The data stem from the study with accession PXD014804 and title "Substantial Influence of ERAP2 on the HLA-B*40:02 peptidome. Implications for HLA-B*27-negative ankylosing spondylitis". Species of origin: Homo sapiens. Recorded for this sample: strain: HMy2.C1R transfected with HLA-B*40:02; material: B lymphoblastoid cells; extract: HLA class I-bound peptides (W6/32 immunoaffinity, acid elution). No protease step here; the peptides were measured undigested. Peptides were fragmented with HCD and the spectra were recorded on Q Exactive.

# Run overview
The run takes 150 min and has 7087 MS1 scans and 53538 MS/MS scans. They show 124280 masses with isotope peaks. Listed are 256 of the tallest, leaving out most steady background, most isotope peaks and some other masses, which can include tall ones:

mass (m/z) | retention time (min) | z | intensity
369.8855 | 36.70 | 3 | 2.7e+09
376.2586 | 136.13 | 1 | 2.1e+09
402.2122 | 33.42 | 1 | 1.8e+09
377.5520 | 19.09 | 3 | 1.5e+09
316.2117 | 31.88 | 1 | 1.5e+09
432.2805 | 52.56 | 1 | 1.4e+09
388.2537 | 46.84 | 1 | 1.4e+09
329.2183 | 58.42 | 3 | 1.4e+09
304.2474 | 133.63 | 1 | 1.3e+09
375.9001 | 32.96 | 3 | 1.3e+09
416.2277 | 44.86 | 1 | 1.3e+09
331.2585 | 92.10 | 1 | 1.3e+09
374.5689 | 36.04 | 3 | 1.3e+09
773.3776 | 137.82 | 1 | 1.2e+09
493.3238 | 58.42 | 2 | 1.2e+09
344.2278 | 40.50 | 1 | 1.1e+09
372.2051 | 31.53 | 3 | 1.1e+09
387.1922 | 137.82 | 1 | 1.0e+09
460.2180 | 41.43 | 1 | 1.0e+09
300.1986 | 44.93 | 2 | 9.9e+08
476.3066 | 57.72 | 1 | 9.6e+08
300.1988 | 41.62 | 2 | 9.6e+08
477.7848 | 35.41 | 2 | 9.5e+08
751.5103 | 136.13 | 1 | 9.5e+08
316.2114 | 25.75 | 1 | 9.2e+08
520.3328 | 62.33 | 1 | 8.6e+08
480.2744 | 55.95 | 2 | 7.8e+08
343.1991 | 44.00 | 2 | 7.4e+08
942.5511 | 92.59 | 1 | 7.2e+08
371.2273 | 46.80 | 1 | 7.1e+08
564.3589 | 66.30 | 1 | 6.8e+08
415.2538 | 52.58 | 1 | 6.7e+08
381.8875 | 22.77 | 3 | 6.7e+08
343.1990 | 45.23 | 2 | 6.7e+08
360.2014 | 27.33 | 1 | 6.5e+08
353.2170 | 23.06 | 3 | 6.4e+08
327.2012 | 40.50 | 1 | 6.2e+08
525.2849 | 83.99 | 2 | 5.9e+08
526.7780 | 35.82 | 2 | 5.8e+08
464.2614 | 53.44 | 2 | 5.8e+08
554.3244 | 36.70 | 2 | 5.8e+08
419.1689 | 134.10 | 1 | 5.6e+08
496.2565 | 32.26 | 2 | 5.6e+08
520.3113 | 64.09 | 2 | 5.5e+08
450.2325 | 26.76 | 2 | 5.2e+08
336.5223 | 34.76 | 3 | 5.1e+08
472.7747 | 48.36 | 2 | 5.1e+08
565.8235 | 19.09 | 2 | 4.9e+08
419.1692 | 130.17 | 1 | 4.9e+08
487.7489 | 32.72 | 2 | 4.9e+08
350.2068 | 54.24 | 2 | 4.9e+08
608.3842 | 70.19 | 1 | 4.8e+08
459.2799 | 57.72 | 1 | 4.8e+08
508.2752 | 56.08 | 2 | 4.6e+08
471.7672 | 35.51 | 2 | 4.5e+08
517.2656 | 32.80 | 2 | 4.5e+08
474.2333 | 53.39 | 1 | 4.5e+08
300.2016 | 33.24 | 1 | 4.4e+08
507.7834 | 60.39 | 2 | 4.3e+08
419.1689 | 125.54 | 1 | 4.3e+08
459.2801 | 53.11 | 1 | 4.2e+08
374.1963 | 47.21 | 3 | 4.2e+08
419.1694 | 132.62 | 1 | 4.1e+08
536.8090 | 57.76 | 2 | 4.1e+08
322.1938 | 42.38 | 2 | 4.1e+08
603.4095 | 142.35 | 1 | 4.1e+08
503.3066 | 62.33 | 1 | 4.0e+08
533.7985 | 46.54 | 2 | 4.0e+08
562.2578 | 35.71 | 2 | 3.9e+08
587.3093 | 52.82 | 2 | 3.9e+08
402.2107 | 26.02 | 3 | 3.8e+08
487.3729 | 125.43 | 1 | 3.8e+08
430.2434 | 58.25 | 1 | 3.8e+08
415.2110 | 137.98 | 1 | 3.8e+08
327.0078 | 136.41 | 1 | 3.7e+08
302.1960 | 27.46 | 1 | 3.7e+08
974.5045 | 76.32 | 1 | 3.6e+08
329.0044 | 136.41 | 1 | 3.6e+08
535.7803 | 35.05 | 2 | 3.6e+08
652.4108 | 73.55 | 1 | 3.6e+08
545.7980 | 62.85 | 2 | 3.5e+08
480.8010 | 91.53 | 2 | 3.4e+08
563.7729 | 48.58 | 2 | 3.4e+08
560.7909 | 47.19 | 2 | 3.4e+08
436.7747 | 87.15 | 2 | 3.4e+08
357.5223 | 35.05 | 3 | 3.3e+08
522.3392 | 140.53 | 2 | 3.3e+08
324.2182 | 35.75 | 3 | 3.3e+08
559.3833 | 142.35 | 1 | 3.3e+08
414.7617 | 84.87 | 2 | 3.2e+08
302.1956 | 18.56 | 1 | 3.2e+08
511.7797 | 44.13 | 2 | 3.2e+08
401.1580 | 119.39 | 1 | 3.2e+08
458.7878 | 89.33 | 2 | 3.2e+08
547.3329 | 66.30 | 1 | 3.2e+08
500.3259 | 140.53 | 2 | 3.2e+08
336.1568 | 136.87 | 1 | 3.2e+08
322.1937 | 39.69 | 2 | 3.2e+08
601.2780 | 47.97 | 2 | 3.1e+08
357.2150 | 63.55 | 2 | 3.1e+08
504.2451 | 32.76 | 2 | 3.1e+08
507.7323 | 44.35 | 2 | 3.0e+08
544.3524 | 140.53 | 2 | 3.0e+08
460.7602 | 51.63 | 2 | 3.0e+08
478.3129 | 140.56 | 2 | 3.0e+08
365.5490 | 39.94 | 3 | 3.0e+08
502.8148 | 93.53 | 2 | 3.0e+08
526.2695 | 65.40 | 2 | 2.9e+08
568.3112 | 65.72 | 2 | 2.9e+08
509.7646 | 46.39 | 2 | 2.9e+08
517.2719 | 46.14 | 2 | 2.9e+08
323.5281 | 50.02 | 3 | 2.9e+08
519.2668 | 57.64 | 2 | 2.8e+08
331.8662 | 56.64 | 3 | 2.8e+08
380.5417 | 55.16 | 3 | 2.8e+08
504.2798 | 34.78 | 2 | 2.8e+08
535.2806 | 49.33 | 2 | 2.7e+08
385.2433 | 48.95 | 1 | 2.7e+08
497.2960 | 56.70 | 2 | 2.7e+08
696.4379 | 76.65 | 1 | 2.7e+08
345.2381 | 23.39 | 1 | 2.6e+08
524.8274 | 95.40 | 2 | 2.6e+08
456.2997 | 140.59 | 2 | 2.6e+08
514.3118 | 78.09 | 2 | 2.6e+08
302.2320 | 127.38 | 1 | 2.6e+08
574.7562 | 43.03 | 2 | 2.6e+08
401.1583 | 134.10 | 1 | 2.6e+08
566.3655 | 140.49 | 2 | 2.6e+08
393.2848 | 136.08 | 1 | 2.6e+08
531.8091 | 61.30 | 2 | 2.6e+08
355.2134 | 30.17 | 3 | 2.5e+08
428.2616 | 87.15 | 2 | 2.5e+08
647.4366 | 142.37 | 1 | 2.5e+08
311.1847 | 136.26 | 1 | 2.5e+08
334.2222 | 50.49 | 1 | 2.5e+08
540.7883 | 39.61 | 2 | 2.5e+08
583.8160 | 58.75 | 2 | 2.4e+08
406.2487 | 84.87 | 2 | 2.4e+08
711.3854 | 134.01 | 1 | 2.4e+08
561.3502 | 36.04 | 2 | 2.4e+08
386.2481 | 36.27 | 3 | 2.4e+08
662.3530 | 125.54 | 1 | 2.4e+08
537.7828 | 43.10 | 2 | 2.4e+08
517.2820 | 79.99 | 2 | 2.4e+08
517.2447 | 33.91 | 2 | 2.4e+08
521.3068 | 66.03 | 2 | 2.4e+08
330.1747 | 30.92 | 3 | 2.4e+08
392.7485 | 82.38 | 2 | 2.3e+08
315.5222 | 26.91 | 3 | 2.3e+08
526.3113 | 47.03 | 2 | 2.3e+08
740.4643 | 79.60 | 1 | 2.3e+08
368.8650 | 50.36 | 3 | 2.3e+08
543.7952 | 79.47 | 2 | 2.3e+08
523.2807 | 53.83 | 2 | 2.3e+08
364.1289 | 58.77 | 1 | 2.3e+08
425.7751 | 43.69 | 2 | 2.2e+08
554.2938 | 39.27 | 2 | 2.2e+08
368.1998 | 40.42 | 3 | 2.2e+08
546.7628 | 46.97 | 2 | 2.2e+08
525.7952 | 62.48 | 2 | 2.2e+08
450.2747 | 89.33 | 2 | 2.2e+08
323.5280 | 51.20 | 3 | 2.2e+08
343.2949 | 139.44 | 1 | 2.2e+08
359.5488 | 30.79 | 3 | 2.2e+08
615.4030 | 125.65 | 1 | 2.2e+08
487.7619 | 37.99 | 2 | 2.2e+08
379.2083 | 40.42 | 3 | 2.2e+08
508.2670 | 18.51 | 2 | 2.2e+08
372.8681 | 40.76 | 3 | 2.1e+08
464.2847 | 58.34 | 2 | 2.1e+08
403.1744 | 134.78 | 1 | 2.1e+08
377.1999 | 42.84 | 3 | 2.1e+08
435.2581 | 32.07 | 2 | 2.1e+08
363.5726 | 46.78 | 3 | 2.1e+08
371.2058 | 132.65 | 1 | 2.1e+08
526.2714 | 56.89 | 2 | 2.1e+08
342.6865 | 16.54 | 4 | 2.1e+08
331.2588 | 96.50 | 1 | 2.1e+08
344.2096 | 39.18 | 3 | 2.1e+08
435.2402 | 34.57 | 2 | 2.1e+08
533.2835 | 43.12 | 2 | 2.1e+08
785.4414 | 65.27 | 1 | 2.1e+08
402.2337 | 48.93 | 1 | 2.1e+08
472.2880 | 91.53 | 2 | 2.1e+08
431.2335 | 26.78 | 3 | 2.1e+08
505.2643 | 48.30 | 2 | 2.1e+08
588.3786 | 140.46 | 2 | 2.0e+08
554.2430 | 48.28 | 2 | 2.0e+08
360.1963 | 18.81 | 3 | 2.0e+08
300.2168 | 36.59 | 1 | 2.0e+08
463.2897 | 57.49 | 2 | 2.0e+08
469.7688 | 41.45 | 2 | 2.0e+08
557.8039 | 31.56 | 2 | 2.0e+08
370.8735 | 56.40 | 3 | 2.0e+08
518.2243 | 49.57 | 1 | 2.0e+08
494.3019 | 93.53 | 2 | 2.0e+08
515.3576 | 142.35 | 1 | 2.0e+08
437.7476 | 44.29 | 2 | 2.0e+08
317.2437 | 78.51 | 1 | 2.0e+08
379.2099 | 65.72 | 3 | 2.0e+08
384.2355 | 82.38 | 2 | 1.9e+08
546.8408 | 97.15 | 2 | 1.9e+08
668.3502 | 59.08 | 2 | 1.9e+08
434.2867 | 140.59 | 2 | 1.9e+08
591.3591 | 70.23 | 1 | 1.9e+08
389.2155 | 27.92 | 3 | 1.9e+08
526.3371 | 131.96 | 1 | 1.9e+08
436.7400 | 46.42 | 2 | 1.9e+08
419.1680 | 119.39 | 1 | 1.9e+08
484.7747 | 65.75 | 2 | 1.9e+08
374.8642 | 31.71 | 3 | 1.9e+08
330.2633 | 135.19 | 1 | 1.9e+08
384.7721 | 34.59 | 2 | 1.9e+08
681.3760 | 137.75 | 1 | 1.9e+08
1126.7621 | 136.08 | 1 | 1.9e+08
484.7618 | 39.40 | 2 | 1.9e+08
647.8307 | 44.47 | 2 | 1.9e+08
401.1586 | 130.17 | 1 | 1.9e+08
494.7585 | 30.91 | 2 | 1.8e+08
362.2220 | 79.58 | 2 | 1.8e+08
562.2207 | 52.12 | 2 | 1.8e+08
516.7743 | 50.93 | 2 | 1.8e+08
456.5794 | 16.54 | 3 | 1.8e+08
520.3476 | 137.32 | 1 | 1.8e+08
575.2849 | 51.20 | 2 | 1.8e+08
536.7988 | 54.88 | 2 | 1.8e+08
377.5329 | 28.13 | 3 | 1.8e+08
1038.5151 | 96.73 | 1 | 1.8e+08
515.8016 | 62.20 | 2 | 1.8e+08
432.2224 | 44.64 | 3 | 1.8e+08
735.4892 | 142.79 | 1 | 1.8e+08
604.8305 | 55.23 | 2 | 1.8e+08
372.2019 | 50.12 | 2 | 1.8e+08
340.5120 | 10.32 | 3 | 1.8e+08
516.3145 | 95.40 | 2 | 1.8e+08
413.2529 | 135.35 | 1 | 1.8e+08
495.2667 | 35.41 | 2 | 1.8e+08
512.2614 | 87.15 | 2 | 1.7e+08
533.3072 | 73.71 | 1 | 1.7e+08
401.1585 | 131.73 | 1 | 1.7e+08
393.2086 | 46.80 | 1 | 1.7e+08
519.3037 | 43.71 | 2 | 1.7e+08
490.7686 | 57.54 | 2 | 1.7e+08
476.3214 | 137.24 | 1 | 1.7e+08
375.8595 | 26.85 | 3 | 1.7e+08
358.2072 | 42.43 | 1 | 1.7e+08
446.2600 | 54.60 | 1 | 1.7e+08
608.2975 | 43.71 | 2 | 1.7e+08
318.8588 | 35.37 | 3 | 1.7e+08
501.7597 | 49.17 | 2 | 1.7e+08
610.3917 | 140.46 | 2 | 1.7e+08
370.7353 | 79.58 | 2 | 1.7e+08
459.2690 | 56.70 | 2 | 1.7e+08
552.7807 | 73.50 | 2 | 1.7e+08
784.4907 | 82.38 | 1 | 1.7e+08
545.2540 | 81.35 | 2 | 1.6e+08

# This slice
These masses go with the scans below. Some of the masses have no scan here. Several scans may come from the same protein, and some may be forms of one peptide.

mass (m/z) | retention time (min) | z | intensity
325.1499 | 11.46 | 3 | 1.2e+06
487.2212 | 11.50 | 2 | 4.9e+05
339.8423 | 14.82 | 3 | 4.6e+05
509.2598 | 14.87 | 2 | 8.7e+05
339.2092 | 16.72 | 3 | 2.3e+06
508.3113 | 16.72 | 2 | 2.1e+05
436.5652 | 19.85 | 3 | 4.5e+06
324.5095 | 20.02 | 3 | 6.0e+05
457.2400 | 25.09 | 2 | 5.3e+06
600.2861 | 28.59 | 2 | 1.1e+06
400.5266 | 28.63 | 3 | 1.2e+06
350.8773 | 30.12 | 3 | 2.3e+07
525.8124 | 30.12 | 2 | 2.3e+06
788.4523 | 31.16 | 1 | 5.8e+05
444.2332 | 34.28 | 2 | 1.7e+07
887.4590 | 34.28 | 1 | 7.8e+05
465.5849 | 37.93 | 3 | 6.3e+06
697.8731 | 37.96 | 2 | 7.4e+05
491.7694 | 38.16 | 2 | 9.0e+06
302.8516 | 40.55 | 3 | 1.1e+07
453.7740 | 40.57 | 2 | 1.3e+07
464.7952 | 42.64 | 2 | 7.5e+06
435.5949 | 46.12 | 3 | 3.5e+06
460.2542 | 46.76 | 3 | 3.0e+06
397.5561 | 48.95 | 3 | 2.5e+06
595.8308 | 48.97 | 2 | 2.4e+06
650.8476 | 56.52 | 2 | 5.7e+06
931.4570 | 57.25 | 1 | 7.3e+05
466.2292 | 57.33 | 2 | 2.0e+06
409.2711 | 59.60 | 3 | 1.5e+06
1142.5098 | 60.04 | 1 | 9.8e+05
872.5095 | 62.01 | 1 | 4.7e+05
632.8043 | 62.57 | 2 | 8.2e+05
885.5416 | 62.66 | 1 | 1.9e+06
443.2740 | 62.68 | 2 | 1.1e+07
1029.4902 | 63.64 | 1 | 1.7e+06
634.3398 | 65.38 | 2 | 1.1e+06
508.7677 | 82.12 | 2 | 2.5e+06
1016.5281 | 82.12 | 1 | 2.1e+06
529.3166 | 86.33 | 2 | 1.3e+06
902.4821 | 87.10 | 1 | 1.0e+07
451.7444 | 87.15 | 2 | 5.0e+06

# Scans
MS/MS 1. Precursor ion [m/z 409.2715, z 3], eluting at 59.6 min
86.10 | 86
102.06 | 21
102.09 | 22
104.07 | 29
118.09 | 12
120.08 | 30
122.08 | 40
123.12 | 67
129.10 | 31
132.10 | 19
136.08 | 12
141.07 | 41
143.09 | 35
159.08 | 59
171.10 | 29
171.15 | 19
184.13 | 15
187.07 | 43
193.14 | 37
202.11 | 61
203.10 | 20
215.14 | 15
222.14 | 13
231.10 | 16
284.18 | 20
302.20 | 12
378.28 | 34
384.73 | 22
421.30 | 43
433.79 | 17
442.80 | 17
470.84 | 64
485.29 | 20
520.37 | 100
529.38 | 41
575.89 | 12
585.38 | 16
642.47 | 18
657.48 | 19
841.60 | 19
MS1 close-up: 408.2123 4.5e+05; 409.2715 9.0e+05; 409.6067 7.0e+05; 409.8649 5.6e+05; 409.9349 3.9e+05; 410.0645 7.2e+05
Candidate: GEVVALKKIRL - 99%
Protein: Cyclin-dependent kinase 2 (CDK2, P24941)
Fragment ions:
86.10	imm(L/I)
102.06	imm(E)
132.10	y1
159.08	a2
187.07	b2
421.30	y7 2+
470.84	y8 2+
520.37	y9 2+
529.38	y4
575.89	y10-H2O 2+
657.48	y5
841.60	y7

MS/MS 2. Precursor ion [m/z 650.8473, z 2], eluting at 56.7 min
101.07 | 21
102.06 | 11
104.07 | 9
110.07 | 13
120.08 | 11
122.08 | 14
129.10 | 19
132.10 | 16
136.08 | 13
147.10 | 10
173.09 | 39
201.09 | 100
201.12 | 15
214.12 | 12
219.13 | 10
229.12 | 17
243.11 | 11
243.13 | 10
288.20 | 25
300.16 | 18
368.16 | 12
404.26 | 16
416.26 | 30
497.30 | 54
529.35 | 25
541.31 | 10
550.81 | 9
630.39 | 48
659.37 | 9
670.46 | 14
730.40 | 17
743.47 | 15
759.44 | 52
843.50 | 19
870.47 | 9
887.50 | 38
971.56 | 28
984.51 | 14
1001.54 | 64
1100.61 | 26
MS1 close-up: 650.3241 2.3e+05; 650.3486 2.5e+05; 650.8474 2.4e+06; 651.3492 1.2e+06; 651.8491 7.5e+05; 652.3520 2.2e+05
Candidate: AEVNQETIQRL - 99%
Protein: SS18-like protein 2 (SS18L2, Q9UHA2)
Fragment ions:
101.07	imm(Q)
102.06	imm(E)
132.10	y1
173.09	a2
201.09	b2
201.12	int(EV-CO)
214.12	int(VN)
229.12	int(EV)
243.11	int(NQ)
288.20	y2
300.16	b3
416.26	y3
529.35	y4
550.81	y9 2+
630.39	y5
759.44	y6
870.47	y7-NH3
887.50	y7
984.51	y8-NH3
1001.54	y8
1100.61	y9

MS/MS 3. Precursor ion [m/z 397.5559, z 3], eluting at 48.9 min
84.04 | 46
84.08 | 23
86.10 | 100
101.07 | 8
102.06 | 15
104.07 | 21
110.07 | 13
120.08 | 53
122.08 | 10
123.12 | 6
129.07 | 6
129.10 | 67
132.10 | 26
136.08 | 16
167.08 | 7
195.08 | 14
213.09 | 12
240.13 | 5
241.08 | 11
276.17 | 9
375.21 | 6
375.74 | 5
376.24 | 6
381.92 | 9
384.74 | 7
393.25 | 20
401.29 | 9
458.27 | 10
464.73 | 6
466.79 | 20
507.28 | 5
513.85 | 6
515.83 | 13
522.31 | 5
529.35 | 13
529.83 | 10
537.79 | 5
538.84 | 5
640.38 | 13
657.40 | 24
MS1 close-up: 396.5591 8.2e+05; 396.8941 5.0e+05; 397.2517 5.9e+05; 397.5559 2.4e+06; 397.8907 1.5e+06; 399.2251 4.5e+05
Candidate: EEFKQQRLL - 99%
Protein: Spatacsin (SPG11, Q96JI7)
Fragment ions:
84.04	imm(E-H2O)
84.08	imm(K-NH3)
86.10	imm(L/I)
101.07	imm(Q)
102.06	a1
120.08	imm(F)
132.10	y1
241.08	b2-H2O
276.17	int(FK)
384.74	y6-NH3 2+
393.25	y6 2+
401.29	y3
458.27	y7-NH3 2+
464.73	b7-H2O 2+
466.79	y7 2+
522.31	y8-H2O 2+
529.35	y4
640.38	y5-NH3
657.40	y5

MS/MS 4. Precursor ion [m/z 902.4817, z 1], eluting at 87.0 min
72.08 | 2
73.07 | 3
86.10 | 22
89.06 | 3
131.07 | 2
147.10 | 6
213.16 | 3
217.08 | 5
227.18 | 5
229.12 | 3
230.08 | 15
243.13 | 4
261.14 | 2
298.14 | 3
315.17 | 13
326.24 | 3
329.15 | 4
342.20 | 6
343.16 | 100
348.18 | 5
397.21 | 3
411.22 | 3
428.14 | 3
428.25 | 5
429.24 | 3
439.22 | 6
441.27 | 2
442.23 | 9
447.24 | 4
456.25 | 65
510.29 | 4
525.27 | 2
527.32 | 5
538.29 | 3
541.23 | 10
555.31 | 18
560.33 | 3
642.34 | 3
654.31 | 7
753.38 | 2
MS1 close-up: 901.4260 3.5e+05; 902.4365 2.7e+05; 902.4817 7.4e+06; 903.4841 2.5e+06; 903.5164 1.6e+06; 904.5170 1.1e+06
Candidate: NDLLVSEL - 99%
Protein: SH3KBP1-binding protein 1 (SHKBP1, Q8TBC3)
Fragment ions:
72.08	imm(V)
86.10	imm(L/I)
213.16	int(LV)
217.08	int(SE)
227.18	int(LL)
229.12	int(DL)
230.08	b2
243.13	y2-H2O
261.14	y2
315.17	a3
326.24	int(LLV)
342.20	int(DLL)
343.16	b3
348.18	y3
428.25	a4
429.24	y4-H2O
439.22	b4-NH3
441.27	int(DLLV)
447.24	y4
456.25	b4
527.32	a5
538.29	b5-NH3
555.31	b5
560.33	y5
642.34	b6
753.38	b7-H2O

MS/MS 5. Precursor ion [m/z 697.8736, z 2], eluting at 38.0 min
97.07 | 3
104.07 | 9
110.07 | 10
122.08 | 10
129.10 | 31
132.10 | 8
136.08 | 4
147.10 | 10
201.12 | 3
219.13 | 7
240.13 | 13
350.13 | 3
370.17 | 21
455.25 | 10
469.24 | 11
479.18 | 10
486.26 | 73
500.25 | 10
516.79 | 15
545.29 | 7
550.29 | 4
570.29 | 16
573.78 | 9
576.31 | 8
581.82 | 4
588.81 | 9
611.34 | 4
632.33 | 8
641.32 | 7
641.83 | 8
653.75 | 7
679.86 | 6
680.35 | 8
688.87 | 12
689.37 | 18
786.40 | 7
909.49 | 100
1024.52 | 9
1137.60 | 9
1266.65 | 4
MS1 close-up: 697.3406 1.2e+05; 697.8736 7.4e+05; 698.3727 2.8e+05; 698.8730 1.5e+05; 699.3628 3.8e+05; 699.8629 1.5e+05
Candidate: KELDPRGVHGSSL - 99%
Protein: SH3KBP1-binding protein 1 (SHKBP1, Q8TBC3)
Fragment ions:
110.07	imm(H)
132.10	y1
201.12	y2-H2O
219.13	y2
240.13	b2-H2O
455.25	y9 2+
469.24	b4-NH3
486.26	b4
500.25	y5
516.79	b9 2+
545.29	b10 2+
588.81	b11 2+
632.33	b12 2+
688.87	prec-H2O 2+
689.37	prec-NH3 2+
909.49	y9
1024.52	y10
1137.60	y11
1266.65	y12

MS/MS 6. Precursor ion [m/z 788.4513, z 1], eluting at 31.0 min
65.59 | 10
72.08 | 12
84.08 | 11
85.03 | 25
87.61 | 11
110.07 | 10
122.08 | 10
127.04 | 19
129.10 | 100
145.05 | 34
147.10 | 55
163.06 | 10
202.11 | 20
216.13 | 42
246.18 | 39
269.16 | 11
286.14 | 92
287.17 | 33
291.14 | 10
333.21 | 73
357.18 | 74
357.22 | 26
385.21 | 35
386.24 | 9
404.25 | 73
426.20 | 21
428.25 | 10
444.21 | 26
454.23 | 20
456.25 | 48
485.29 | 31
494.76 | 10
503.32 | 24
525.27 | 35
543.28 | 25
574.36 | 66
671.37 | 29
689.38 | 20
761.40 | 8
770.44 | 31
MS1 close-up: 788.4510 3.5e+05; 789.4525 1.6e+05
Candidate: VDAVASKV - 99%
Protein: Charged multivesicular body protein 1a (CHMP1A, Q9HD42)
Fragment ions:
72.08	imm(V)
84.08	imm(K-NH3)
216.13	int(SK)
246.18	y2
269.16	int(ASK-H2O)
286.14	b3
287.17	int(ASK)
333.21	y3
357.18	int(DAVA)
357.22	a4
385.21	b4
386.24	y4-H2O
404.25	y4
428.25	a5
456.25	b5
503.32	y5
525.27	b6-H2O
543.28	b6
574.36	y6
671.37	b7
689.38	y7
770.44	prec-H2O

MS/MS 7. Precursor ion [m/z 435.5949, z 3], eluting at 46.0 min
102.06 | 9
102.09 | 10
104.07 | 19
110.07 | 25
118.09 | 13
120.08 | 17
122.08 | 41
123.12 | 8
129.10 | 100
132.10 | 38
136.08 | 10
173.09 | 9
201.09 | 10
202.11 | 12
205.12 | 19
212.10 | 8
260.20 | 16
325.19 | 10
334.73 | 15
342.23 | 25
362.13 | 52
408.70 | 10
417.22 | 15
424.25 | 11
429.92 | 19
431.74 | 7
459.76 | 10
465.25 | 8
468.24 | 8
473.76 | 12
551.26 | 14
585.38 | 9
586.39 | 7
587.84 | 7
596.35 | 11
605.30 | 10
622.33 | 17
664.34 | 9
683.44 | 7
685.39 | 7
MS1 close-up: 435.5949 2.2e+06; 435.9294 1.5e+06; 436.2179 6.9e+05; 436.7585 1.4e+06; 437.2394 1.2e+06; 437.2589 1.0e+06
Candidate: KELNHPNIVKL - 99%
Protein: Cyclin-dependent kinase 2 (CDK2, P24941)
Fragment ions:
102.06	imm(E)
110.07	imm(H)
132.10	y1
260.20	y2
325.19	int(PNI)
342.23	y6 2+
408.70	b7-NH3 2+
417.22	b7 2+
429.92	prec-NH3 3+
465.25	b8-NH3 2+
468.24	b4-NH3
473.76	b8 2+
586.39	y5
605.30	b5-NH3
622.33	b5
683.44	y6

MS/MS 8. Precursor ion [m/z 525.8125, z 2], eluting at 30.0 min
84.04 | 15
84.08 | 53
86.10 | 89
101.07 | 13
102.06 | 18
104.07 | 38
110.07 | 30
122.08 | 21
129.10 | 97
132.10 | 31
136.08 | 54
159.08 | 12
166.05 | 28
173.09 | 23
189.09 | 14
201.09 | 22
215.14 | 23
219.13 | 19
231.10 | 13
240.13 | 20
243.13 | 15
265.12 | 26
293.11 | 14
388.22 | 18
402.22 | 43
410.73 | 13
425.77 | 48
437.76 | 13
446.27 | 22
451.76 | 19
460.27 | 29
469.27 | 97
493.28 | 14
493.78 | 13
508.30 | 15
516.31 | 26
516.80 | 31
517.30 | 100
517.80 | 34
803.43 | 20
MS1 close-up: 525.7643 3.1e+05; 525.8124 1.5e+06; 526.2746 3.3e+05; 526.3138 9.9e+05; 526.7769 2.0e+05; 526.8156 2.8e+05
Candidate: AERIRGHVL - 90%
Protein: Pumilio homolog 1 (PUM1, Q14671)
Fragment ions:
84.04	imm(E-H2O)
86.10	imm(L/I)
102.06	imm(E)
110.07	imm(H)
132.10	y1
173.09	a2
201.09	b2
402.22	b7-NH3 2+
410.73	b7 2+
425.77	y7 2+
451.76	b8-NH3 2+
460.27	b8 2+
517.30	prec-NH3 2+
803.43	b7-NH3

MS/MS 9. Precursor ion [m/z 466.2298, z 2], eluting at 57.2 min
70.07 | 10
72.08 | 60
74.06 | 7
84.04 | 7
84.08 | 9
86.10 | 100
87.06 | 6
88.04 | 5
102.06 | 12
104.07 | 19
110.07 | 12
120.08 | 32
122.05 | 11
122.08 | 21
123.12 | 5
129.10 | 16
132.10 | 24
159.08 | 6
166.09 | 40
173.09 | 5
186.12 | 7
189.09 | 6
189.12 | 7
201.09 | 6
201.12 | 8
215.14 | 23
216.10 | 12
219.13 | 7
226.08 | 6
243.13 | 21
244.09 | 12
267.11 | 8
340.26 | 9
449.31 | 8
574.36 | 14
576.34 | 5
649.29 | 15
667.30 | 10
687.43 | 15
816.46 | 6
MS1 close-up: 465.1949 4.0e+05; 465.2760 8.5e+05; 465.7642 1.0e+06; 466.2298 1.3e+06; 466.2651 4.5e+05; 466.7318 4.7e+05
Candidate: HEIEGTVF - 90%
Protein: Oxysterol-binding protein-related protein 3 (OSBPL3, Q9H4L5)
Fragment ions:
72.08	imm(V)
74.06	imm(T)
84.04	imm(E-H2O)
86.10	imm(L/I)
102.06	imm(E)
110.07	imm(H)
120.08	imm(F)
159.08	int(GT)
166.09	y1
201.12	int(TV)
215.14	int(EI-CO)
243.13	int(EI)
267.11	b2
649.29	b6-H2O
667.30	b6

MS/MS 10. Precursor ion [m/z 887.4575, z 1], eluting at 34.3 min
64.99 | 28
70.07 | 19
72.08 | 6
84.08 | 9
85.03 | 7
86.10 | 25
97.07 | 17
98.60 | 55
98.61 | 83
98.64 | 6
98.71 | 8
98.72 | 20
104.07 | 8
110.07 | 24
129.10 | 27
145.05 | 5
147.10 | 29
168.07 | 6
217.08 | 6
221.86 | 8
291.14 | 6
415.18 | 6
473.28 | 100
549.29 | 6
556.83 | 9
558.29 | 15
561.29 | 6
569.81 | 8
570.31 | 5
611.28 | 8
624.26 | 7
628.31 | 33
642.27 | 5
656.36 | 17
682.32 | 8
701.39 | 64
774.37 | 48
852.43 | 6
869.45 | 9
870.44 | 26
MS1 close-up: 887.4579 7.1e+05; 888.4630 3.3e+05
Candidate: GEVEGRAGL - 90%
Protein: Zinc finger protein 407 (ZNF407, Q9C0G0)
Fragment ions:
72.08	imm(V)
86.10	imm(L/I)
415.18	b4
473.28	y5
611.28	b6-NH3
628.31	b6
682.32	b7-NH3
701.39	y7
869.45	prec-H2O
870.44	prec-NH3

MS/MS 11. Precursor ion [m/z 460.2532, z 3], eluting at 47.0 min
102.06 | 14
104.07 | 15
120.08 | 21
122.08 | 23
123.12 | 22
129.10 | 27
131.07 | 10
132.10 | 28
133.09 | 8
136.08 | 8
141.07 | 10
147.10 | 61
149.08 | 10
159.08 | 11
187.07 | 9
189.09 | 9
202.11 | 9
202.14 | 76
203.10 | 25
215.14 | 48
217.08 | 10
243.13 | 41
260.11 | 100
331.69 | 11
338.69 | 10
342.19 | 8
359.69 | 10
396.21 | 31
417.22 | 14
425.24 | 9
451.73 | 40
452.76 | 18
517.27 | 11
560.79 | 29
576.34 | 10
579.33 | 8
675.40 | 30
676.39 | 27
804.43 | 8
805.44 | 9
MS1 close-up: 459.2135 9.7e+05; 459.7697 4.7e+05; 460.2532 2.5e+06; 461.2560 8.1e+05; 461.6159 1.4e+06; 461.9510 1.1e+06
Candidate: no confident match

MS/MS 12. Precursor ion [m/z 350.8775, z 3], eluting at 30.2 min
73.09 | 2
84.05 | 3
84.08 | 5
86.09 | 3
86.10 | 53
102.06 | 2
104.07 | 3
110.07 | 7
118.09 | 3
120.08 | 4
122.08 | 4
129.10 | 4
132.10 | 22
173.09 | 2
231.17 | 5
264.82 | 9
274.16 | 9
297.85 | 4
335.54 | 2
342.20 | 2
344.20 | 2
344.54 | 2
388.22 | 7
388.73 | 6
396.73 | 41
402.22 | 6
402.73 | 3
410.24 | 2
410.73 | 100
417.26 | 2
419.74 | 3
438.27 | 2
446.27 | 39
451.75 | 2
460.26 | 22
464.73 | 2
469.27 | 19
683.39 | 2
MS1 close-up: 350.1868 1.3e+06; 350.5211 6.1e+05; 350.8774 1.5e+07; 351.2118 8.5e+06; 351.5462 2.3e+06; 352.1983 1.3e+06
Same neutral mass as scan 8, at another charge and at about the same time. The peaks in common include scan 8's b7 2+, b8 2+ and y1.
Candidate: AERIRGHVL - 90%
Protein: Pumilio homolog 1 (PUM1, Q14671)
Fragment ions:
84.05	imm(E-H2O)
86.10	imm(L/I)
102.06	imm(E)
110.07	imm(H)
132.10	y1
173.09	a2
231.17	y2
342.20	b6 2+
402.22	b7-NH3 2+
410.73	b7 2+
417.26	y7-NH3 2+
451.75	b8-NH3 2+
460.26	b8 2+
683.39	b6

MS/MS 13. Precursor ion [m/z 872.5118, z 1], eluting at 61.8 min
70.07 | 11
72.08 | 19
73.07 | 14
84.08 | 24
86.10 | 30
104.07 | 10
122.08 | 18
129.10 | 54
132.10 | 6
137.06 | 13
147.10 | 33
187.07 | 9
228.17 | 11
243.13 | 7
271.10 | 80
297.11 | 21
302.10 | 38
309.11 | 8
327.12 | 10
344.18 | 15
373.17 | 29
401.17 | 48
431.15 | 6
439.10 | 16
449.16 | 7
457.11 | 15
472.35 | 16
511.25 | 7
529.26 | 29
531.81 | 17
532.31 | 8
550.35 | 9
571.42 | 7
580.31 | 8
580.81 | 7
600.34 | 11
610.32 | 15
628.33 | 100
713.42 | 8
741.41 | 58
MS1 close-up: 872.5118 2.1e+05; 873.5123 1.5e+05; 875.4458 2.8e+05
Candidate: GEDVKVIL - 99%
Protein: Lamin-B1 (LMNB1, P20700)
Fragment ions:
72.08	imm(V)
84.08	imm(K-NH3)
86.10	imm(L/I)
132.10	y1
187.07	b2
228.17	int(VK)
302.10	b3
373.17	a4
401.17	b4
472.35	y4
511.25	b5-H2O
529.26	b5
571.42	y5
600.34	a6
610.32	b6-H2O
628.33	b6
713.42	a7
741.41	b7

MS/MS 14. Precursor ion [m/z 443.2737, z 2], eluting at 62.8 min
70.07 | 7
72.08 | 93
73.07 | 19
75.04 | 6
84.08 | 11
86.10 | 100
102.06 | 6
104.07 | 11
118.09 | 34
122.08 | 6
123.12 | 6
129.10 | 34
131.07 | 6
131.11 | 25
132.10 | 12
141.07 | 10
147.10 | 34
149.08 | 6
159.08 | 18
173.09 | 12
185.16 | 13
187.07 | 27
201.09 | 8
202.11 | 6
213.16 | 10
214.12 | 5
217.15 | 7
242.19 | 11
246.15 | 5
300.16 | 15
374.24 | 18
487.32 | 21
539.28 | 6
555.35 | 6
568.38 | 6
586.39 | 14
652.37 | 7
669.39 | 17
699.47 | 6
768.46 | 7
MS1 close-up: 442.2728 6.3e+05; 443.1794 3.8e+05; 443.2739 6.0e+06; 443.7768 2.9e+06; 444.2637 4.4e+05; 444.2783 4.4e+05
Candidate: GEIVIKNL - 95%
Protein: Oxysterol-binding protein-related protein 3 (OSBPL3, Q9H4L5)
Fragment ions:
72.08	imm(V)
84.08	imm(K-NH3)
86.10	imm(L/I)
102.06	imm(E)
132.10	y1
159.08	a2
185.16	int(IV-CO)
187.07	b2
213.16	int(IV)
242.19	int(IK)
246.15	y2
300.16	b3
374.24	y3
487.32	y4
586.39	y5
699.47	y6

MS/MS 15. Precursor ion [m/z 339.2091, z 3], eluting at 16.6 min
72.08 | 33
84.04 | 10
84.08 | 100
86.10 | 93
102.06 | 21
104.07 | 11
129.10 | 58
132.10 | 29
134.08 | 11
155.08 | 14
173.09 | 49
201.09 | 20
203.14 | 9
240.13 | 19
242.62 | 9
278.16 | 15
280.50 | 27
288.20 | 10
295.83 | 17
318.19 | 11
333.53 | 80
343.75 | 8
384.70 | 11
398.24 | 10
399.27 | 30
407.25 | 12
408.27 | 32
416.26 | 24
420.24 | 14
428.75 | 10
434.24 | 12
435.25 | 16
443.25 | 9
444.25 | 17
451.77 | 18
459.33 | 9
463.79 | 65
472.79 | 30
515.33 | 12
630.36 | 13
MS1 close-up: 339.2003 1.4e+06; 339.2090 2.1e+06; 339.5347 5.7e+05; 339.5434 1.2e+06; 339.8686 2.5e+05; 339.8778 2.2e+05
Candidate: AEEKVKKAL - 75%; alternatively AEDKIKKAI - 25%
More than one sequence is compatible with the scan.
Protein: Sec1 family domain-containing protein 2 (SCFD2, Q8WU76), if the peptide is right
Fragment ions for the leading candidate:
72.08	imm(V)
84.04	imm(E-H2O)
84.08	imm(K-NH3)
86.10	imm(L/I)
102.06	imm(E)
132.10	y1
173.09	a2
201.09	b2
203.14	y2
343.75	y6 2+
398.24	b7-H2O 2+
399.27	y7-H2O 2+
407.25	b7 2+
408.27	y7 2+
459.33	y4
463.79	y8-H2O 2+
472.79	y8 2+

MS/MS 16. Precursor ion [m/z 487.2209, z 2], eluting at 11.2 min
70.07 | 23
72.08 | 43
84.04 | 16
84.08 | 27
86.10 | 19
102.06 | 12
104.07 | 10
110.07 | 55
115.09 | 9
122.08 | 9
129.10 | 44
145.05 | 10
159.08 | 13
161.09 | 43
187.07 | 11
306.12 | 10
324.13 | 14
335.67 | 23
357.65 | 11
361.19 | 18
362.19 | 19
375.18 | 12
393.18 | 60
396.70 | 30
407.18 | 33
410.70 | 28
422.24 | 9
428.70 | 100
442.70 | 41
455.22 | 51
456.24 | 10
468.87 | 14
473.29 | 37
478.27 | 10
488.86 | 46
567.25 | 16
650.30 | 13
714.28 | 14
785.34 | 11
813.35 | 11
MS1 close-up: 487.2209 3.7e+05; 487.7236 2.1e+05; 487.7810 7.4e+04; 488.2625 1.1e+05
Candidate: GEHDKM(+15.99)VAA - 90%
Protein: SH3KBP1-binding protein 1 (SHKBP1, Q8TBC3)
Fragment ions:
72.08	imm(V)
84.04	imm(E-H2O)
84.08	imm(K-NH3)
102.06	imm(E)
110.07	imm(H)
159.08	a2
161.09	y2
187.07	b2
306.12	b3-H2O
324.13	b3
357.65	b6 2+
407.18	b7 2+
442.70	b8 2+
455.22	prec-CH4SO 2+
567.25	b5
714.28	b6
813.35	b7

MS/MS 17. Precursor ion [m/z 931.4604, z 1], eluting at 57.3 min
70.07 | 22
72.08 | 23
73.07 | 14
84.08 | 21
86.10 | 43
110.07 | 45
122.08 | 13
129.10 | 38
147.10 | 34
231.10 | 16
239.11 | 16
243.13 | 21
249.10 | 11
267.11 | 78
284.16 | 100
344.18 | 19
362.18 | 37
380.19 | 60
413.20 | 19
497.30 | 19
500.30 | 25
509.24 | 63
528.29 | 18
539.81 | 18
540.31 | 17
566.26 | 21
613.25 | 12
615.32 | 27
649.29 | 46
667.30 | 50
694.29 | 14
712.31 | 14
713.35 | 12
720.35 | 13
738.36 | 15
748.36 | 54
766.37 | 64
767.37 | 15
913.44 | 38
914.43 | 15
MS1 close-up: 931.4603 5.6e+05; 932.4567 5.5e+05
Candidate: HEIEGTVF - 90%
Protein: Oxysterol-binding protein-related protein 3 (OSBPL3, Q9H4L5)
Fragment ions:
72.08	imm(V)
86.10	imm(L/I)
110.07	imm(H)
239.11	a2
243.13	int(EI)
267.11	b2
380.19	b3
509.24	b4
566.26	b5
649.29	b6-H2O
667.30	b6
748.36	b7-H2O
766.37	b7
913.44	prec-H2O
914.43	prec-NH3

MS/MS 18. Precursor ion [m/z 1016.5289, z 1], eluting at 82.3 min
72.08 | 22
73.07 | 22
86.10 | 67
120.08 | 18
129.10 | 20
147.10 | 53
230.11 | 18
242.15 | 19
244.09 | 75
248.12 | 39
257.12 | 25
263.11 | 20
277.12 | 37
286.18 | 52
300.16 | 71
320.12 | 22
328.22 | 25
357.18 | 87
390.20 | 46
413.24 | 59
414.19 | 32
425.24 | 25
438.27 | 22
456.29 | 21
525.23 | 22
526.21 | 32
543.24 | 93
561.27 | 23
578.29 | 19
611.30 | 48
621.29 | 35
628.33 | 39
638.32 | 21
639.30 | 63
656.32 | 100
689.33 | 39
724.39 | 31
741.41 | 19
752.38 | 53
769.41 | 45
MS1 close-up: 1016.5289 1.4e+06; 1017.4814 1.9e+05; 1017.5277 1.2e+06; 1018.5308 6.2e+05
Candidate: NEIGELLQT - 99%
Protein: Adenylosuccinate synthetase isozyme 2 (ADSS2, P30520)
Fragment ions:
86.10	imm(L/I)
230.11	y2-H2O
242.15	int(LQ)
244.09	b2
248.12	y2
300.16	int(EIG)
357.18	b3
413.24	int(IGEL)
414.19	b4
525.23	b5-H2O
526.21	b5-NH3
543.24	b5
628.33	a6
638.32	b6-H2O
639.30	b6-NH3
656.32	b6
741.41	a7
752.38	b7-NH3
769.41	b7

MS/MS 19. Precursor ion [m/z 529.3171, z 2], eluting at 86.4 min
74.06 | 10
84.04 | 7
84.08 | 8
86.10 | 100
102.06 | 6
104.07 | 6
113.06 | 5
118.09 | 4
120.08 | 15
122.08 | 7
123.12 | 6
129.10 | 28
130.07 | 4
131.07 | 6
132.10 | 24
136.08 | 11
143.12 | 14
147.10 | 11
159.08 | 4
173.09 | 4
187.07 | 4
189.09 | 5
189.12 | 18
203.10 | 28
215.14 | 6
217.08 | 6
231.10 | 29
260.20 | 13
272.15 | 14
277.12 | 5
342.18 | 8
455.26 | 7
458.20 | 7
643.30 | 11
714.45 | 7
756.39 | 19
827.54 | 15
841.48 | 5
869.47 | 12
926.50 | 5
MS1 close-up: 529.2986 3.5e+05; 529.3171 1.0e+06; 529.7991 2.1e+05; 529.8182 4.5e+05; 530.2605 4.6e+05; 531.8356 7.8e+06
Candidate: TEINNLLKL - 98%
Protein: Probable E3 ubiquitin-protein ligase HECTD4 (HECTD4, Q9Y4D8)
Fragment ions:
74.06	a1
84.04	imm(E-H2O)
84.08	imm(K-NH3)
86.10	imm(L/I)
102.06	imm(E)
132.10	y1
203.10	a2
231.10	b2
260.20	y2
342.18	int(INN)
455.26	int(INNL)
714.45	y6
827.54	y7

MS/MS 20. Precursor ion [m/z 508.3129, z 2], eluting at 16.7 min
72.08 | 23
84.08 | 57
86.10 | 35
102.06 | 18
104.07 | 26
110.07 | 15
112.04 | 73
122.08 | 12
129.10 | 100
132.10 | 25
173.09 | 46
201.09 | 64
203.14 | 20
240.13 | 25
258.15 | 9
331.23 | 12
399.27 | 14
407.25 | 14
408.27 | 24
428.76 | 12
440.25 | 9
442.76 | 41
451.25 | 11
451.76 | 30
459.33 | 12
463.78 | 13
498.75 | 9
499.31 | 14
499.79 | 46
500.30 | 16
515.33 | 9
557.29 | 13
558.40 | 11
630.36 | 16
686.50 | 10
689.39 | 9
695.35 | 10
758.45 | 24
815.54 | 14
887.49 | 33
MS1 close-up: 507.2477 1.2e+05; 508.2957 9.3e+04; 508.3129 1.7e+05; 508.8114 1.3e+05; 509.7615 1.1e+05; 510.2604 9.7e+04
Candidate: AEEKVKKAL - 99%
Protein: Sec1 family domain-containing protein 2 (SCFD2, Q8WU76)
Fragment ions:
72.08	imm(V)
84.08	imm(K-NH3)
86.10	imm(L/I)
102.06	imm(E)
132.10	y1
173.09	a2
201.09	b2
203.14	y2
240.13	int(EK-H2O)
258.15	int(EK)
331.23	y3
399.27	y7-H2O 2+
407.25	b7 2+
408.27	y7 2+
442.76	b8 2+
459.33	y4
463.78	y8-H2O 2+
499.31	prec-H2O 2+
557.29	b5
558.40	y5
686.50	y6
815.54	y7

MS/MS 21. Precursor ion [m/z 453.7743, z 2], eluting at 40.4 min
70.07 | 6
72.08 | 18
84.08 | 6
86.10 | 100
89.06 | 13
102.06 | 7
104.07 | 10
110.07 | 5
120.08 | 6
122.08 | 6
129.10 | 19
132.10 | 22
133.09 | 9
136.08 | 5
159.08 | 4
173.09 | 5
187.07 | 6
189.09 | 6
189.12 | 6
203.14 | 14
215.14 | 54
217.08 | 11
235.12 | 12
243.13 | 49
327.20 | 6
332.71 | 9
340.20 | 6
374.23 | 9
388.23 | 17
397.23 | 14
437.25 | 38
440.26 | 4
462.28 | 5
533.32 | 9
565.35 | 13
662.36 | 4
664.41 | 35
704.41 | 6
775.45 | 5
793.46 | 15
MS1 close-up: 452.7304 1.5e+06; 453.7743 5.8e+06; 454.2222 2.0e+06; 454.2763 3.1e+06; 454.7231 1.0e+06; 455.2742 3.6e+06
Candidate: LEVKPHAL - 99%
Protein: Ribosomal protein uL30-like (RPL7L1, Q6DKI1)
Fragment ions:
70.07	imm(P)
72.08	imm(V)
84.08	imm(K-NH3)
86.10	imm(L/I)
102.06	imm(E)
110.07	imm(H)
132.10	y1
203.14	y2
215.14	a2
235.12	int(PH)
243.13	b2
332.71	y6 2+
340.20	y3
388.23	b7 2+
397.23	y7 2+
437.25	y4
462.28	int(VKPH)
565.35	y5
664.41	y6
704.41	b6
775.45	b7
793.46	y7

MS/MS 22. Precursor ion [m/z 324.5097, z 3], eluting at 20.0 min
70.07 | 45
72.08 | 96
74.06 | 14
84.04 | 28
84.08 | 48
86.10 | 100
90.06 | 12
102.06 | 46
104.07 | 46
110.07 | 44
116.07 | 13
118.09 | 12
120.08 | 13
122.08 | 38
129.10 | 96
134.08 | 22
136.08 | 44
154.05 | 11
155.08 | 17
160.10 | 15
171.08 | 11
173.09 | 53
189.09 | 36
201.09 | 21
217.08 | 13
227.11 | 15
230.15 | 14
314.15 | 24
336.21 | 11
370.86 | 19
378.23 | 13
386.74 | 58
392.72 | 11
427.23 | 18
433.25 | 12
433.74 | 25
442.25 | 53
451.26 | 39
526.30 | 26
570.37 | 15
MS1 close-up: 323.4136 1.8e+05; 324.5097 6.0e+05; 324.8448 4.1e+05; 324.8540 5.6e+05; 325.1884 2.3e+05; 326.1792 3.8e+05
Candidate: SETKVISHA - 99%
Protein: Probable E3 ubiquitin-protein ligase HECTD4 (HECTD4, Q9Y4D8)
Fragment ions:
72.08	imm(V)
74.06	imm(T)
84.04	imm(E-H2O)
84.08	imm(K-NH3)
86.10	imm(L/I)
90.06	y1
102.06	imm(E)
110.07	imm(H)
189.09	a2
217.08	b2
227.11	y2
314.15	y3
378.23	y7 2+
427.23	y4
433.74	y8-H2O 2+
526.30	y5

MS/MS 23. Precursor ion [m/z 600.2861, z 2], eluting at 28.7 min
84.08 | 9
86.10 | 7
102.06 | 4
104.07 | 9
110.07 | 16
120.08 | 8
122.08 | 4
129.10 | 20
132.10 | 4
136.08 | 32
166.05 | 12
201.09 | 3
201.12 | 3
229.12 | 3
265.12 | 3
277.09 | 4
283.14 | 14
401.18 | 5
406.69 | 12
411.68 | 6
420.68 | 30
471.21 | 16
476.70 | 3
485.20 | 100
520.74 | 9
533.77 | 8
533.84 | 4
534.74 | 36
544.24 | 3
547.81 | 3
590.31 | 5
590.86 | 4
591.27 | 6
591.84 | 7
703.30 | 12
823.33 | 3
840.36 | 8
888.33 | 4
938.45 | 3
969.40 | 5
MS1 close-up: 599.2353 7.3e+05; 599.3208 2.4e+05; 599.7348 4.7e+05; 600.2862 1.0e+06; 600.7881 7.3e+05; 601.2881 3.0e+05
Candidate: REDQSSHEVL - 99%
Protein: Probable E3 ubiquitin-protein ligase HECTD4 (HECTD4, Q9Y4D8)
Fragment ions:
86.10	imm(L/I)
102.06	imm(E)
110.07	imm(H)
132.10	y1
201.12	int(EV-CO)
229.12	int(EV)
401.18	b3
411.68	b7-H2O 2+
420.68	b7 2+
476.70	b8-NH3 2+
485.20	b8 2+
534.74	b9 2+
703.30	b6
823.33	b7-NH3
840.36	b7
969.40	b8

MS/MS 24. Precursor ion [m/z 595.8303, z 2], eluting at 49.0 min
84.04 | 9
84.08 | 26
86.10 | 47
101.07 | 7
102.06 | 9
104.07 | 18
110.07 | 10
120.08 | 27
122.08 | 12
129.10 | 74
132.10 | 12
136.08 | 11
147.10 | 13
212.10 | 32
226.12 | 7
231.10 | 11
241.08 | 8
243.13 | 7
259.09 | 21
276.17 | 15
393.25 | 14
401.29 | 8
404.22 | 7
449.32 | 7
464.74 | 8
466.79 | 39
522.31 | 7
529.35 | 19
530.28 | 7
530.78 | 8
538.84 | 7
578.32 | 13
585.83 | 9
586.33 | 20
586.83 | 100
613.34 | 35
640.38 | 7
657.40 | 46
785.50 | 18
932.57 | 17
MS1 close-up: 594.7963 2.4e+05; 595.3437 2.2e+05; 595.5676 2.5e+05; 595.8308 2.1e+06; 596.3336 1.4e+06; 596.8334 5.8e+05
The same neutral mass as scan 3, at another charge and at about the same time. Shared peaks include scan 3's y1, y3, y4, y5, y6 2+ and y7 2+.
Candidate: EEFKQQRLL - 99%
Protein: Spatacsin (SPG11, Q96JI7)
Fragment ions:
84.04	imm(E-H2O)
84.08	imm(K-NH3)
86.10	imm(L/I)
101.07	imm(Q)
102.06	a1
120.08	imm(F)
132.10	y1
231.10	a2
241.08	b2-H2O
259.09	b2
276.17	int(FK)
393.25	y6 2+
401.29	y3
464.74	b7-H2O 2+
466.79	y7 2+
529.35	y4
530.28	b8 2+
530.78	b8 2+ isotope
586.83	prec-H2O 2+
640.38	y5-NH3
657.40	y5
785.50	y6
932.57	y7

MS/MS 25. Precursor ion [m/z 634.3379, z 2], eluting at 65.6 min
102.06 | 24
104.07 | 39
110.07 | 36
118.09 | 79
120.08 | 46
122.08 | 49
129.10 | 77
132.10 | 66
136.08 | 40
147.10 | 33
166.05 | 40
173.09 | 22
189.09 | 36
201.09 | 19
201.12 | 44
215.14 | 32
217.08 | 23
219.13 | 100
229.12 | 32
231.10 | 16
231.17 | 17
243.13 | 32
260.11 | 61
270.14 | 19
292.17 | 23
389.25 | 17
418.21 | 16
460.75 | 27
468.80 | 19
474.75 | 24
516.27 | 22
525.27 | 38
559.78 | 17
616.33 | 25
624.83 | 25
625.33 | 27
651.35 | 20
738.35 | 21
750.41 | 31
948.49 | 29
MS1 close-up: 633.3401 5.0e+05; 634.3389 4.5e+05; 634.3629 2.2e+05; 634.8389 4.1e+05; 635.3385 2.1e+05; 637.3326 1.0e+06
Candidate: SEHLRDPLTSL - 99%
Protein: F-BAR and double SH3 domains protein 1 (FCHSD1, Q86WN1)
Fragment ions:
102.06	imm(E)
110.07	imm(H)
132.10	y1
189.09	a2
201.12	y2-H2O
217.08	b2
219.13	y2
418.21	b7 2+
474.75	b8 2+
516.27	b9-H2O 2+
525.27	b9 2+
559.78	b10-H2O 2+
625.33	prec-H2O 2+
738.35	b6
948.49	b8

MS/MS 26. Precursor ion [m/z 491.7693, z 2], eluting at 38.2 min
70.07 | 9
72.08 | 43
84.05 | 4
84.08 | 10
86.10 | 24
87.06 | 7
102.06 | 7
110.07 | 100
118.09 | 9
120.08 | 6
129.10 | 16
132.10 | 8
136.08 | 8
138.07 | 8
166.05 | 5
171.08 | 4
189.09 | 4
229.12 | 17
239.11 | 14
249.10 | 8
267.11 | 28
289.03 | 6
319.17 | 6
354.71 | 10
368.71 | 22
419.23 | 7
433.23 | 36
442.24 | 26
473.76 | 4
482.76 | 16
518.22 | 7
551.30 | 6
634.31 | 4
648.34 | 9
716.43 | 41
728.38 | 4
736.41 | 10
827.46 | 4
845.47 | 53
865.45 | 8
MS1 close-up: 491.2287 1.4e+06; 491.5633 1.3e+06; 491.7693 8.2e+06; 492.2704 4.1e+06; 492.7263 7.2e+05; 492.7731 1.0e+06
Candidate: HETRLVEV - 99%
Protein: Lamin-B1 (LMNB1, P20700)
Fragment ions:
72.08	imm(V)
84.05	imm(E-H2O)
86.10	imm(L/I)
102.06	imm(E)
110.07	imm(H)
118.09	y1
229.12	y2-H2O
239.11	a2
249.10	b2-H2O
267.11	b2
319.17	b5 2+
368.71	b6 2+
433.23	b7 2+
482.76	prec-H2O 2+
716.43	y6
736.41	b6
827.46	y7-H2O
845.47	y7
865.45	b7

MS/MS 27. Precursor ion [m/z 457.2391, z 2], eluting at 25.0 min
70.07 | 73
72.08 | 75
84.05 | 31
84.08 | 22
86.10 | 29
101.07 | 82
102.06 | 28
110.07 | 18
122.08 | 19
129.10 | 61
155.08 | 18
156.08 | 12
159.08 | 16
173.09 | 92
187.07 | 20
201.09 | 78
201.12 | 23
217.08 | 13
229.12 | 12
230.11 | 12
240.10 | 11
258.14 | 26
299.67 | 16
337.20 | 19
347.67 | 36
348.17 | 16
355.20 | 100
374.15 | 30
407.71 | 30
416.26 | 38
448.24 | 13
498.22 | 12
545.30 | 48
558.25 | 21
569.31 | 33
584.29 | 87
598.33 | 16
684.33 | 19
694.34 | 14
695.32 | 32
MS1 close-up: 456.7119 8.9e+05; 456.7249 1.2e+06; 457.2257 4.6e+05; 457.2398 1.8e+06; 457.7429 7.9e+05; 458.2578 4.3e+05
Candidate: (-17.03)-QEKEARAV - 60%
Protein: Exosome complex component RRP46 (EXOSC5, Q9NQT4), if the peptide is right
Fragment ions:
72.08	imm(V)
84.05	a1
84.08	imm(K-NH3)
101.07	imm(Q)
102.06	imm(E)
337.20	y6 2+
416.26	y4
448.24	prec-H2O 2+
498.22	b4
545.30	y5

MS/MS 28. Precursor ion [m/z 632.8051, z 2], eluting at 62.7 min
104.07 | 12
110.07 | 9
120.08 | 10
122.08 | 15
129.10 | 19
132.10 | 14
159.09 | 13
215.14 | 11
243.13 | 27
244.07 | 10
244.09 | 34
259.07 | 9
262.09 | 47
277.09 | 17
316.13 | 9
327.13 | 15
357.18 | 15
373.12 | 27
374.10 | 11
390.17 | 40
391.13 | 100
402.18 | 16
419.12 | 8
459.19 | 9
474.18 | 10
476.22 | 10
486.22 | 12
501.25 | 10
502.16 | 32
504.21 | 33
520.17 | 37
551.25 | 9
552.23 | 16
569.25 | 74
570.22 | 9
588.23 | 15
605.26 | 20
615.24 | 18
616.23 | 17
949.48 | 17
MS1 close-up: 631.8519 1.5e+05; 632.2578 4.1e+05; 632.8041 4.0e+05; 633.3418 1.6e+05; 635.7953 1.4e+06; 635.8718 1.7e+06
Candidate: WEAQDM(+15.99)RVTL - 45%
Protein: T-cell leukemia translocation-altered gene protein (TCTA, P57738), if the peptide is right
Fragment ions:
132.10	y1
159.09	imm(W)
215.14	y2-H2O
316.13	b2
949.48	y8

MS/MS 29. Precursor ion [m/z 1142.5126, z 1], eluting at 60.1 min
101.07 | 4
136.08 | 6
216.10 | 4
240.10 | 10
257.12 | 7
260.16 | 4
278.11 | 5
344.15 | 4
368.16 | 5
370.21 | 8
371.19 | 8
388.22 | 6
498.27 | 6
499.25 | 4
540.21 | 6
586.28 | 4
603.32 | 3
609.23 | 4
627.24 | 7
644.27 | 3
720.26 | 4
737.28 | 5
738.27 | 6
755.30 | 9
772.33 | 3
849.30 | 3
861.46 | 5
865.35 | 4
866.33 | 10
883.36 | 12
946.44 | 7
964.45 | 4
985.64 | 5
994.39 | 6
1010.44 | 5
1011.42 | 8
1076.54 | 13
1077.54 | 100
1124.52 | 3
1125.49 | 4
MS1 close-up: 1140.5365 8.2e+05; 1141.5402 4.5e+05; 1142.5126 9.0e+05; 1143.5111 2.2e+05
Candidate: FDYNSQQQL - 99%
Protein: Pumilio homolog 1 (PUM1, Q14671) (or a close relative)
Fragment ions:
101.07	imm(Q)
136.08	imm(Y)
260.16	y2
344.15	int(SQQ)
370.21	y3-H2O
388.22	y3
498.27	y4-H2O
499.25	y4-NH3
540.21	b4
586.28	y5-NH3
609.23	b5-H2O
627.24	b5
737.28	b6-H2O
738.27	b6-NH3
755.30	b6
865.35	b7-H2O
866.33	b7-NH3
883.36	b7
994.39	b8-NH3
1011.42	b8
1125.49	prec-NH3

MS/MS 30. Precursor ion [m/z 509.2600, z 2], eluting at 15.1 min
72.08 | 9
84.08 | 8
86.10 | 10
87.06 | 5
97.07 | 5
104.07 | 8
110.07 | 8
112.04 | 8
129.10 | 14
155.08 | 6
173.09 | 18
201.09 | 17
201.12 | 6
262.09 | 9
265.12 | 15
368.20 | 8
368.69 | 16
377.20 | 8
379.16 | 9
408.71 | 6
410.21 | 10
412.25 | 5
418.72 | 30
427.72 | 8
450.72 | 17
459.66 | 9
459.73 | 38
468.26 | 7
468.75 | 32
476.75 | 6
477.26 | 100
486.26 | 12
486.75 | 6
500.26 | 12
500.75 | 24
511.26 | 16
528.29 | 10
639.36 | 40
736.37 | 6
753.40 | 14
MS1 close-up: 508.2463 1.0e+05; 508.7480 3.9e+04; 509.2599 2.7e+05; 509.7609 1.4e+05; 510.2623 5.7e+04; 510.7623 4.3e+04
Candidate: REGPAKNM(+15.99)V - 99%
Protein: Charged multivesicular body protein 5 (CHMP5, Q9NZZ3)
Fragment ions:
72.08	imm(V)
84.08	imm(K-NH3)
87.06	imm(N)
201.12	y2-CH4SO
265.12	y2
368.20	b7-H2O 2+
368.69	b7-NH3 2+
377.20	b7 2+
379.16	y3
450.72	b8 2+
477.26	prec-CH4SO 2+
500.26	prec-H2O 2+
500.75	prec-NH3 2+
511.26	b5
639.36	b6
736.37	b7-NH3
753.40	b7

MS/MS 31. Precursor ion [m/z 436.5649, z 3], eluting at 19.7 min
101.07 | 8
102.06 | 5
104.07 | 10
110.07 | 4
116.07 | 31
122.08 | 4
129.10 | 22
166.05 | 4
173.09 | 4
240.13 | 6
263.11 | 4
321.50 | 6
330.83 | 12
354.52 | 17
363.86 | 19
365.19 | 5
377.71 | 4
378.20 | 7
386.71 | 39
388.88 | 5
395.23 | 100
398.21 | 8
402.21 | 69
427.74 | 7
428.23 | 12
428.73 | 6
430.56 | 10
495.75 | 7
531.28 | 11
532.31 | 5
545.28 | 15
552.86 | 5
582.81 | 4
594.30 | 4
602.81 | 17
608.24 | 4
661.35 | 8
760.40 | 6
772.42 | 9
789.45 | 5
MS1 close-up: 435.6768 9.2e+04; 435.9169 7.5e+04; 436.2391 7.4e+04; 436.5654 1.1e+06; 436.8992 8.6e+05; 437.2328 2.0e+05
Candidate: unidentified

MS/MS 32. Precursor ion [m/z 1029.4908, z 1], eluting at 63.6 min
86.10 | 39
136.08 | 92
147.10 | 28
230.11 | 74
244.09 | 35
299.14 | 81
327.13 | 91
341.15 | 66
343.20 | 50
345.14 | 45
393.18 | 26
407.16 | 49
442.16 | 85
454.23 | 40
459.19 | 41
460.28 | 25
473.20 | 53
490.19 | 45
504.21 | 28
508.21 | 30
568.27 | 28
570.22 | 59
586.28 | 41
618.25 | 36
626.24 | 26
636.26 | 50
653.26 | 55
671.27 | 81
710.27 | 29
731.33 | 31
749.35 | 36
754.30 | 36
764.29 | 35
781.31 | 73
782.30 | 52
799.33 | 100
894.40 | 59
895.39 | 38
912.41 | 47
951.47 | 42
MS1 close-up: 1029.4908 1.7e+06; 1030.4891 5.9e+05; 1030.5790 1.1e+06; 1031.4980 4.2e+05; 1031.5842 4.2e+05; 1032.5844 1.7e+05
Candidate: YYDQTGALV - 98%
Protein: Pumilio homolog 1 (PUM1, Q14671) (or a close relative)
Fragment ions:
86.10	imm(L/I)
136.08	imm(Y)
230.11	int(QT)
244.09	int(DQ)
299.14	a2
327.13	b2
343.20	int(TGAL)
345.14	int(DQT)
407.16	int(YDQ)
442.16	b3
460.28	y5
508.21	int(YDQT)
570.22	b4
653.26	b5-H2O
671.27	b5
710.27	b6-H2O
781.31	b7-H2O
782.30	b7-NH3
799.33	b7
894.40	b8-H2O
895.39	b8-NH3
912.41	b8

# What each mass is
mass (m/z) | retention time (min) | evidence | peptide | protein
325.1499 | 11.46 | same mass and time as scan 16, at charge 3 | GEHDKM(+15.99)VAA | SHKBP1
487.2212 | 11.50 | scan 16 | GEHDKM(+15.99)VAA | SHKBP1
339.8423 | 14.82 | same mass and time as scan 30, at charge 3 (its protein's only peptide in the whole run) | REGPAKNM(+15.99)V | CHMP5 (rests on one peptide)
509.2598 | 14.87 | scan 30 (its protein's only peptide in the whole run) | REGPAKNM(+15.99)V | CHMP5 (rests on one peptide)
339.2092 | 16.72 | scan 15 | AEEKVKKAL (uncertain) | SCFD2, if the peptide is right
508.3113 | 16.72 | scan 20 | AEEKVKKAL | SCFD2
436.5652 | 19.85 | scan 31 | unknown | -
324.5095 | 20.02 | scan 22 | SETKVISHA | HECTD4
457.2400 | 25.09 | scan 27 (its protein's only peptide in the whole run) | (-17.03)-QEKEARAV (uncertain) | EXOSC5, if the peptide is right (rests on one peptide)
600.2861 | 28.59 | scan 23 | REDQSSHEVL | HECTD4
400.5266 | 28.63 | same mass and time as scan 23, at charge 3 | REDQSSHEVL | HECTD4
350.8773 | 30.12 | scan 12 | AERIRGHVL | PUM1
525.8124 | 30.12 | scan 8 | AERIRGHVL | PUM1
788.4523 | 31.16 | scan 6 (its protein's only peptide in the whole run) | VDAVASKV | CHMP1A (rests on one peptide)
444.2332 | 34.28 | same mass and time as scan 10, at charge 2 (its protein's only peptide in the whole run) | GEVEGRAGL | ZNF407 (rests on one peptide)
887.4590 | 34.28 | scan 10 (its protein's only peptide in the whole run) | GEVEGRAGL | ZNF407 (rests on one peptide)
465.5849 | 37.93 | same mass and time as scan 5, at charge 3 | KELDPRGVHGSSL | SHKBP1
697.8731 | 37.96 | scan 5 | KELDPRGVHGSSL | SHKBP1
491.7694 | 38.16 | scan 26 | HETRLVEV | LMNB1
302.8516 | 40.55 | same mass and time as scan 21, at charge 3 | LEVKPHAL | RPL7L1
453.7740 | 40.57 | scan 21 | LEVKPHAL | RPL7L1
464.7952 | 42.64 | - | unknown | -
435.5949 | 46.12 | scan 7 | KELNHPNIVKL | CDK2
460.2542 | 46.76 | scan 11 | unknown | -
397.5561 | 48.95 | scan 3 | EEFKQQRLL | SPG11
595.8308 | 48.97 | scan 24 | EEFKQQRLL | SPG11
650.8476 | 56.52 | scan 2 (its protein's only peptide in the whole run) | AEVNQETIQRL | SS18L2 (rests on one peptide)
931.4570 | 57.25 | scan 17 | HEIEGTVF | OSBPL3
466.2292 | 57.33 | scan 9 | HEIEGTVF | OSBPL3
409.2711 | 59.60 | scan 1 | GEVVALKKIRL | CDK2
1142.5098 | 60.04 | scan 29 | FDYNSQQQL | PUM1 (or a close relative)
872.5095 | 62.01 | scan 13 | GEDVKVIL | LMNB1
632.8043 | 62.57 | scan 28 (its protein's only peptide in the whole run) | WEAQDM(+15.99)RVTL (only a guess) | TCTA, if the peptide is right (rests on one peptide)
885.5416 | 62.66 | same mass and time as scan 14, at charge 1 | GEIVIKNL | OSBPL3
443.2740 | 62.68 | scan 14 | GEIVIKNL | OSBPL3
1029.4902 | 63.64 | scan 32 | YYDQTGALV | PUM1 (or a close relative)
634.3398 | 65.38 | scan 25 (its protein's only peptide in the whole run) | SEHLRDPLTSL | FCHSD1 (rests on one peptide)
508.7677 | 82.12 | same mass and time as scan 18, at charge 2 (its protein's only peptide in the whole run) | NEIGELLQT | ADSS2 (rests on one peptide)
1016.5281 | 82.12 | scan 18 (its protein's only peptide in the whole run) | NEIGELLQT | ADSS2 (rests on one peptide)
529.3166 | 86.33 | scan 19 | TEINNLLKL | HECTD4
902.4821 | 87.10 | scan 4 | NDLLVSEL | SHKBP1
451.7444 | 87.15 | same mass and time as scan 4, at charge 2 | NDLLVSEL | SHKBP1

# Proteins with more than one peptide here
- Scans 1 and 7: 2 peptides of Cyclin-dependent kinase 2 (CDK2, P24941). These scans cover residues 27-37 and 56-66 of its 298 residues.
- Scans 4, 5 and 16: 3 peptides of SH3KBP1-binding protein 1 (SHKBP1, Q8TBC3). These scans cover residues 82-94, 253-261 and 361-368 of its 707 residues.
- Scans 8, 12, 29 and 32: 3 peptides of Pumilio homolog 1 (PUM1, Q14671). These scans cover residues 379-387, 558-566 and 918-926 of its 1186 residues. 2 of the peptides could also come from a close relative.
- Scans 9, 14 and 17: 2 peptides of Oxysterol-binding protein-related protein 3 (OSBPL3, Q9H4L5). These scans cover residues 704-711 and 733-740 of its 887 residues.
- Scans 13 and 26: 2 peptides of Lamin-B1 (LMNB1, P20700). These scans cover residues 223-230 and 524-531 of its 586 residues.
- Scans 19, 22 and 23: 3 peptides of Probable E3 ubiquitin-protein ligase HECTD4 (HECTD4, Q9Y4D8). These scans cover residues 353-361, 1088-1096 and 1536-1545 of its 3996 residues.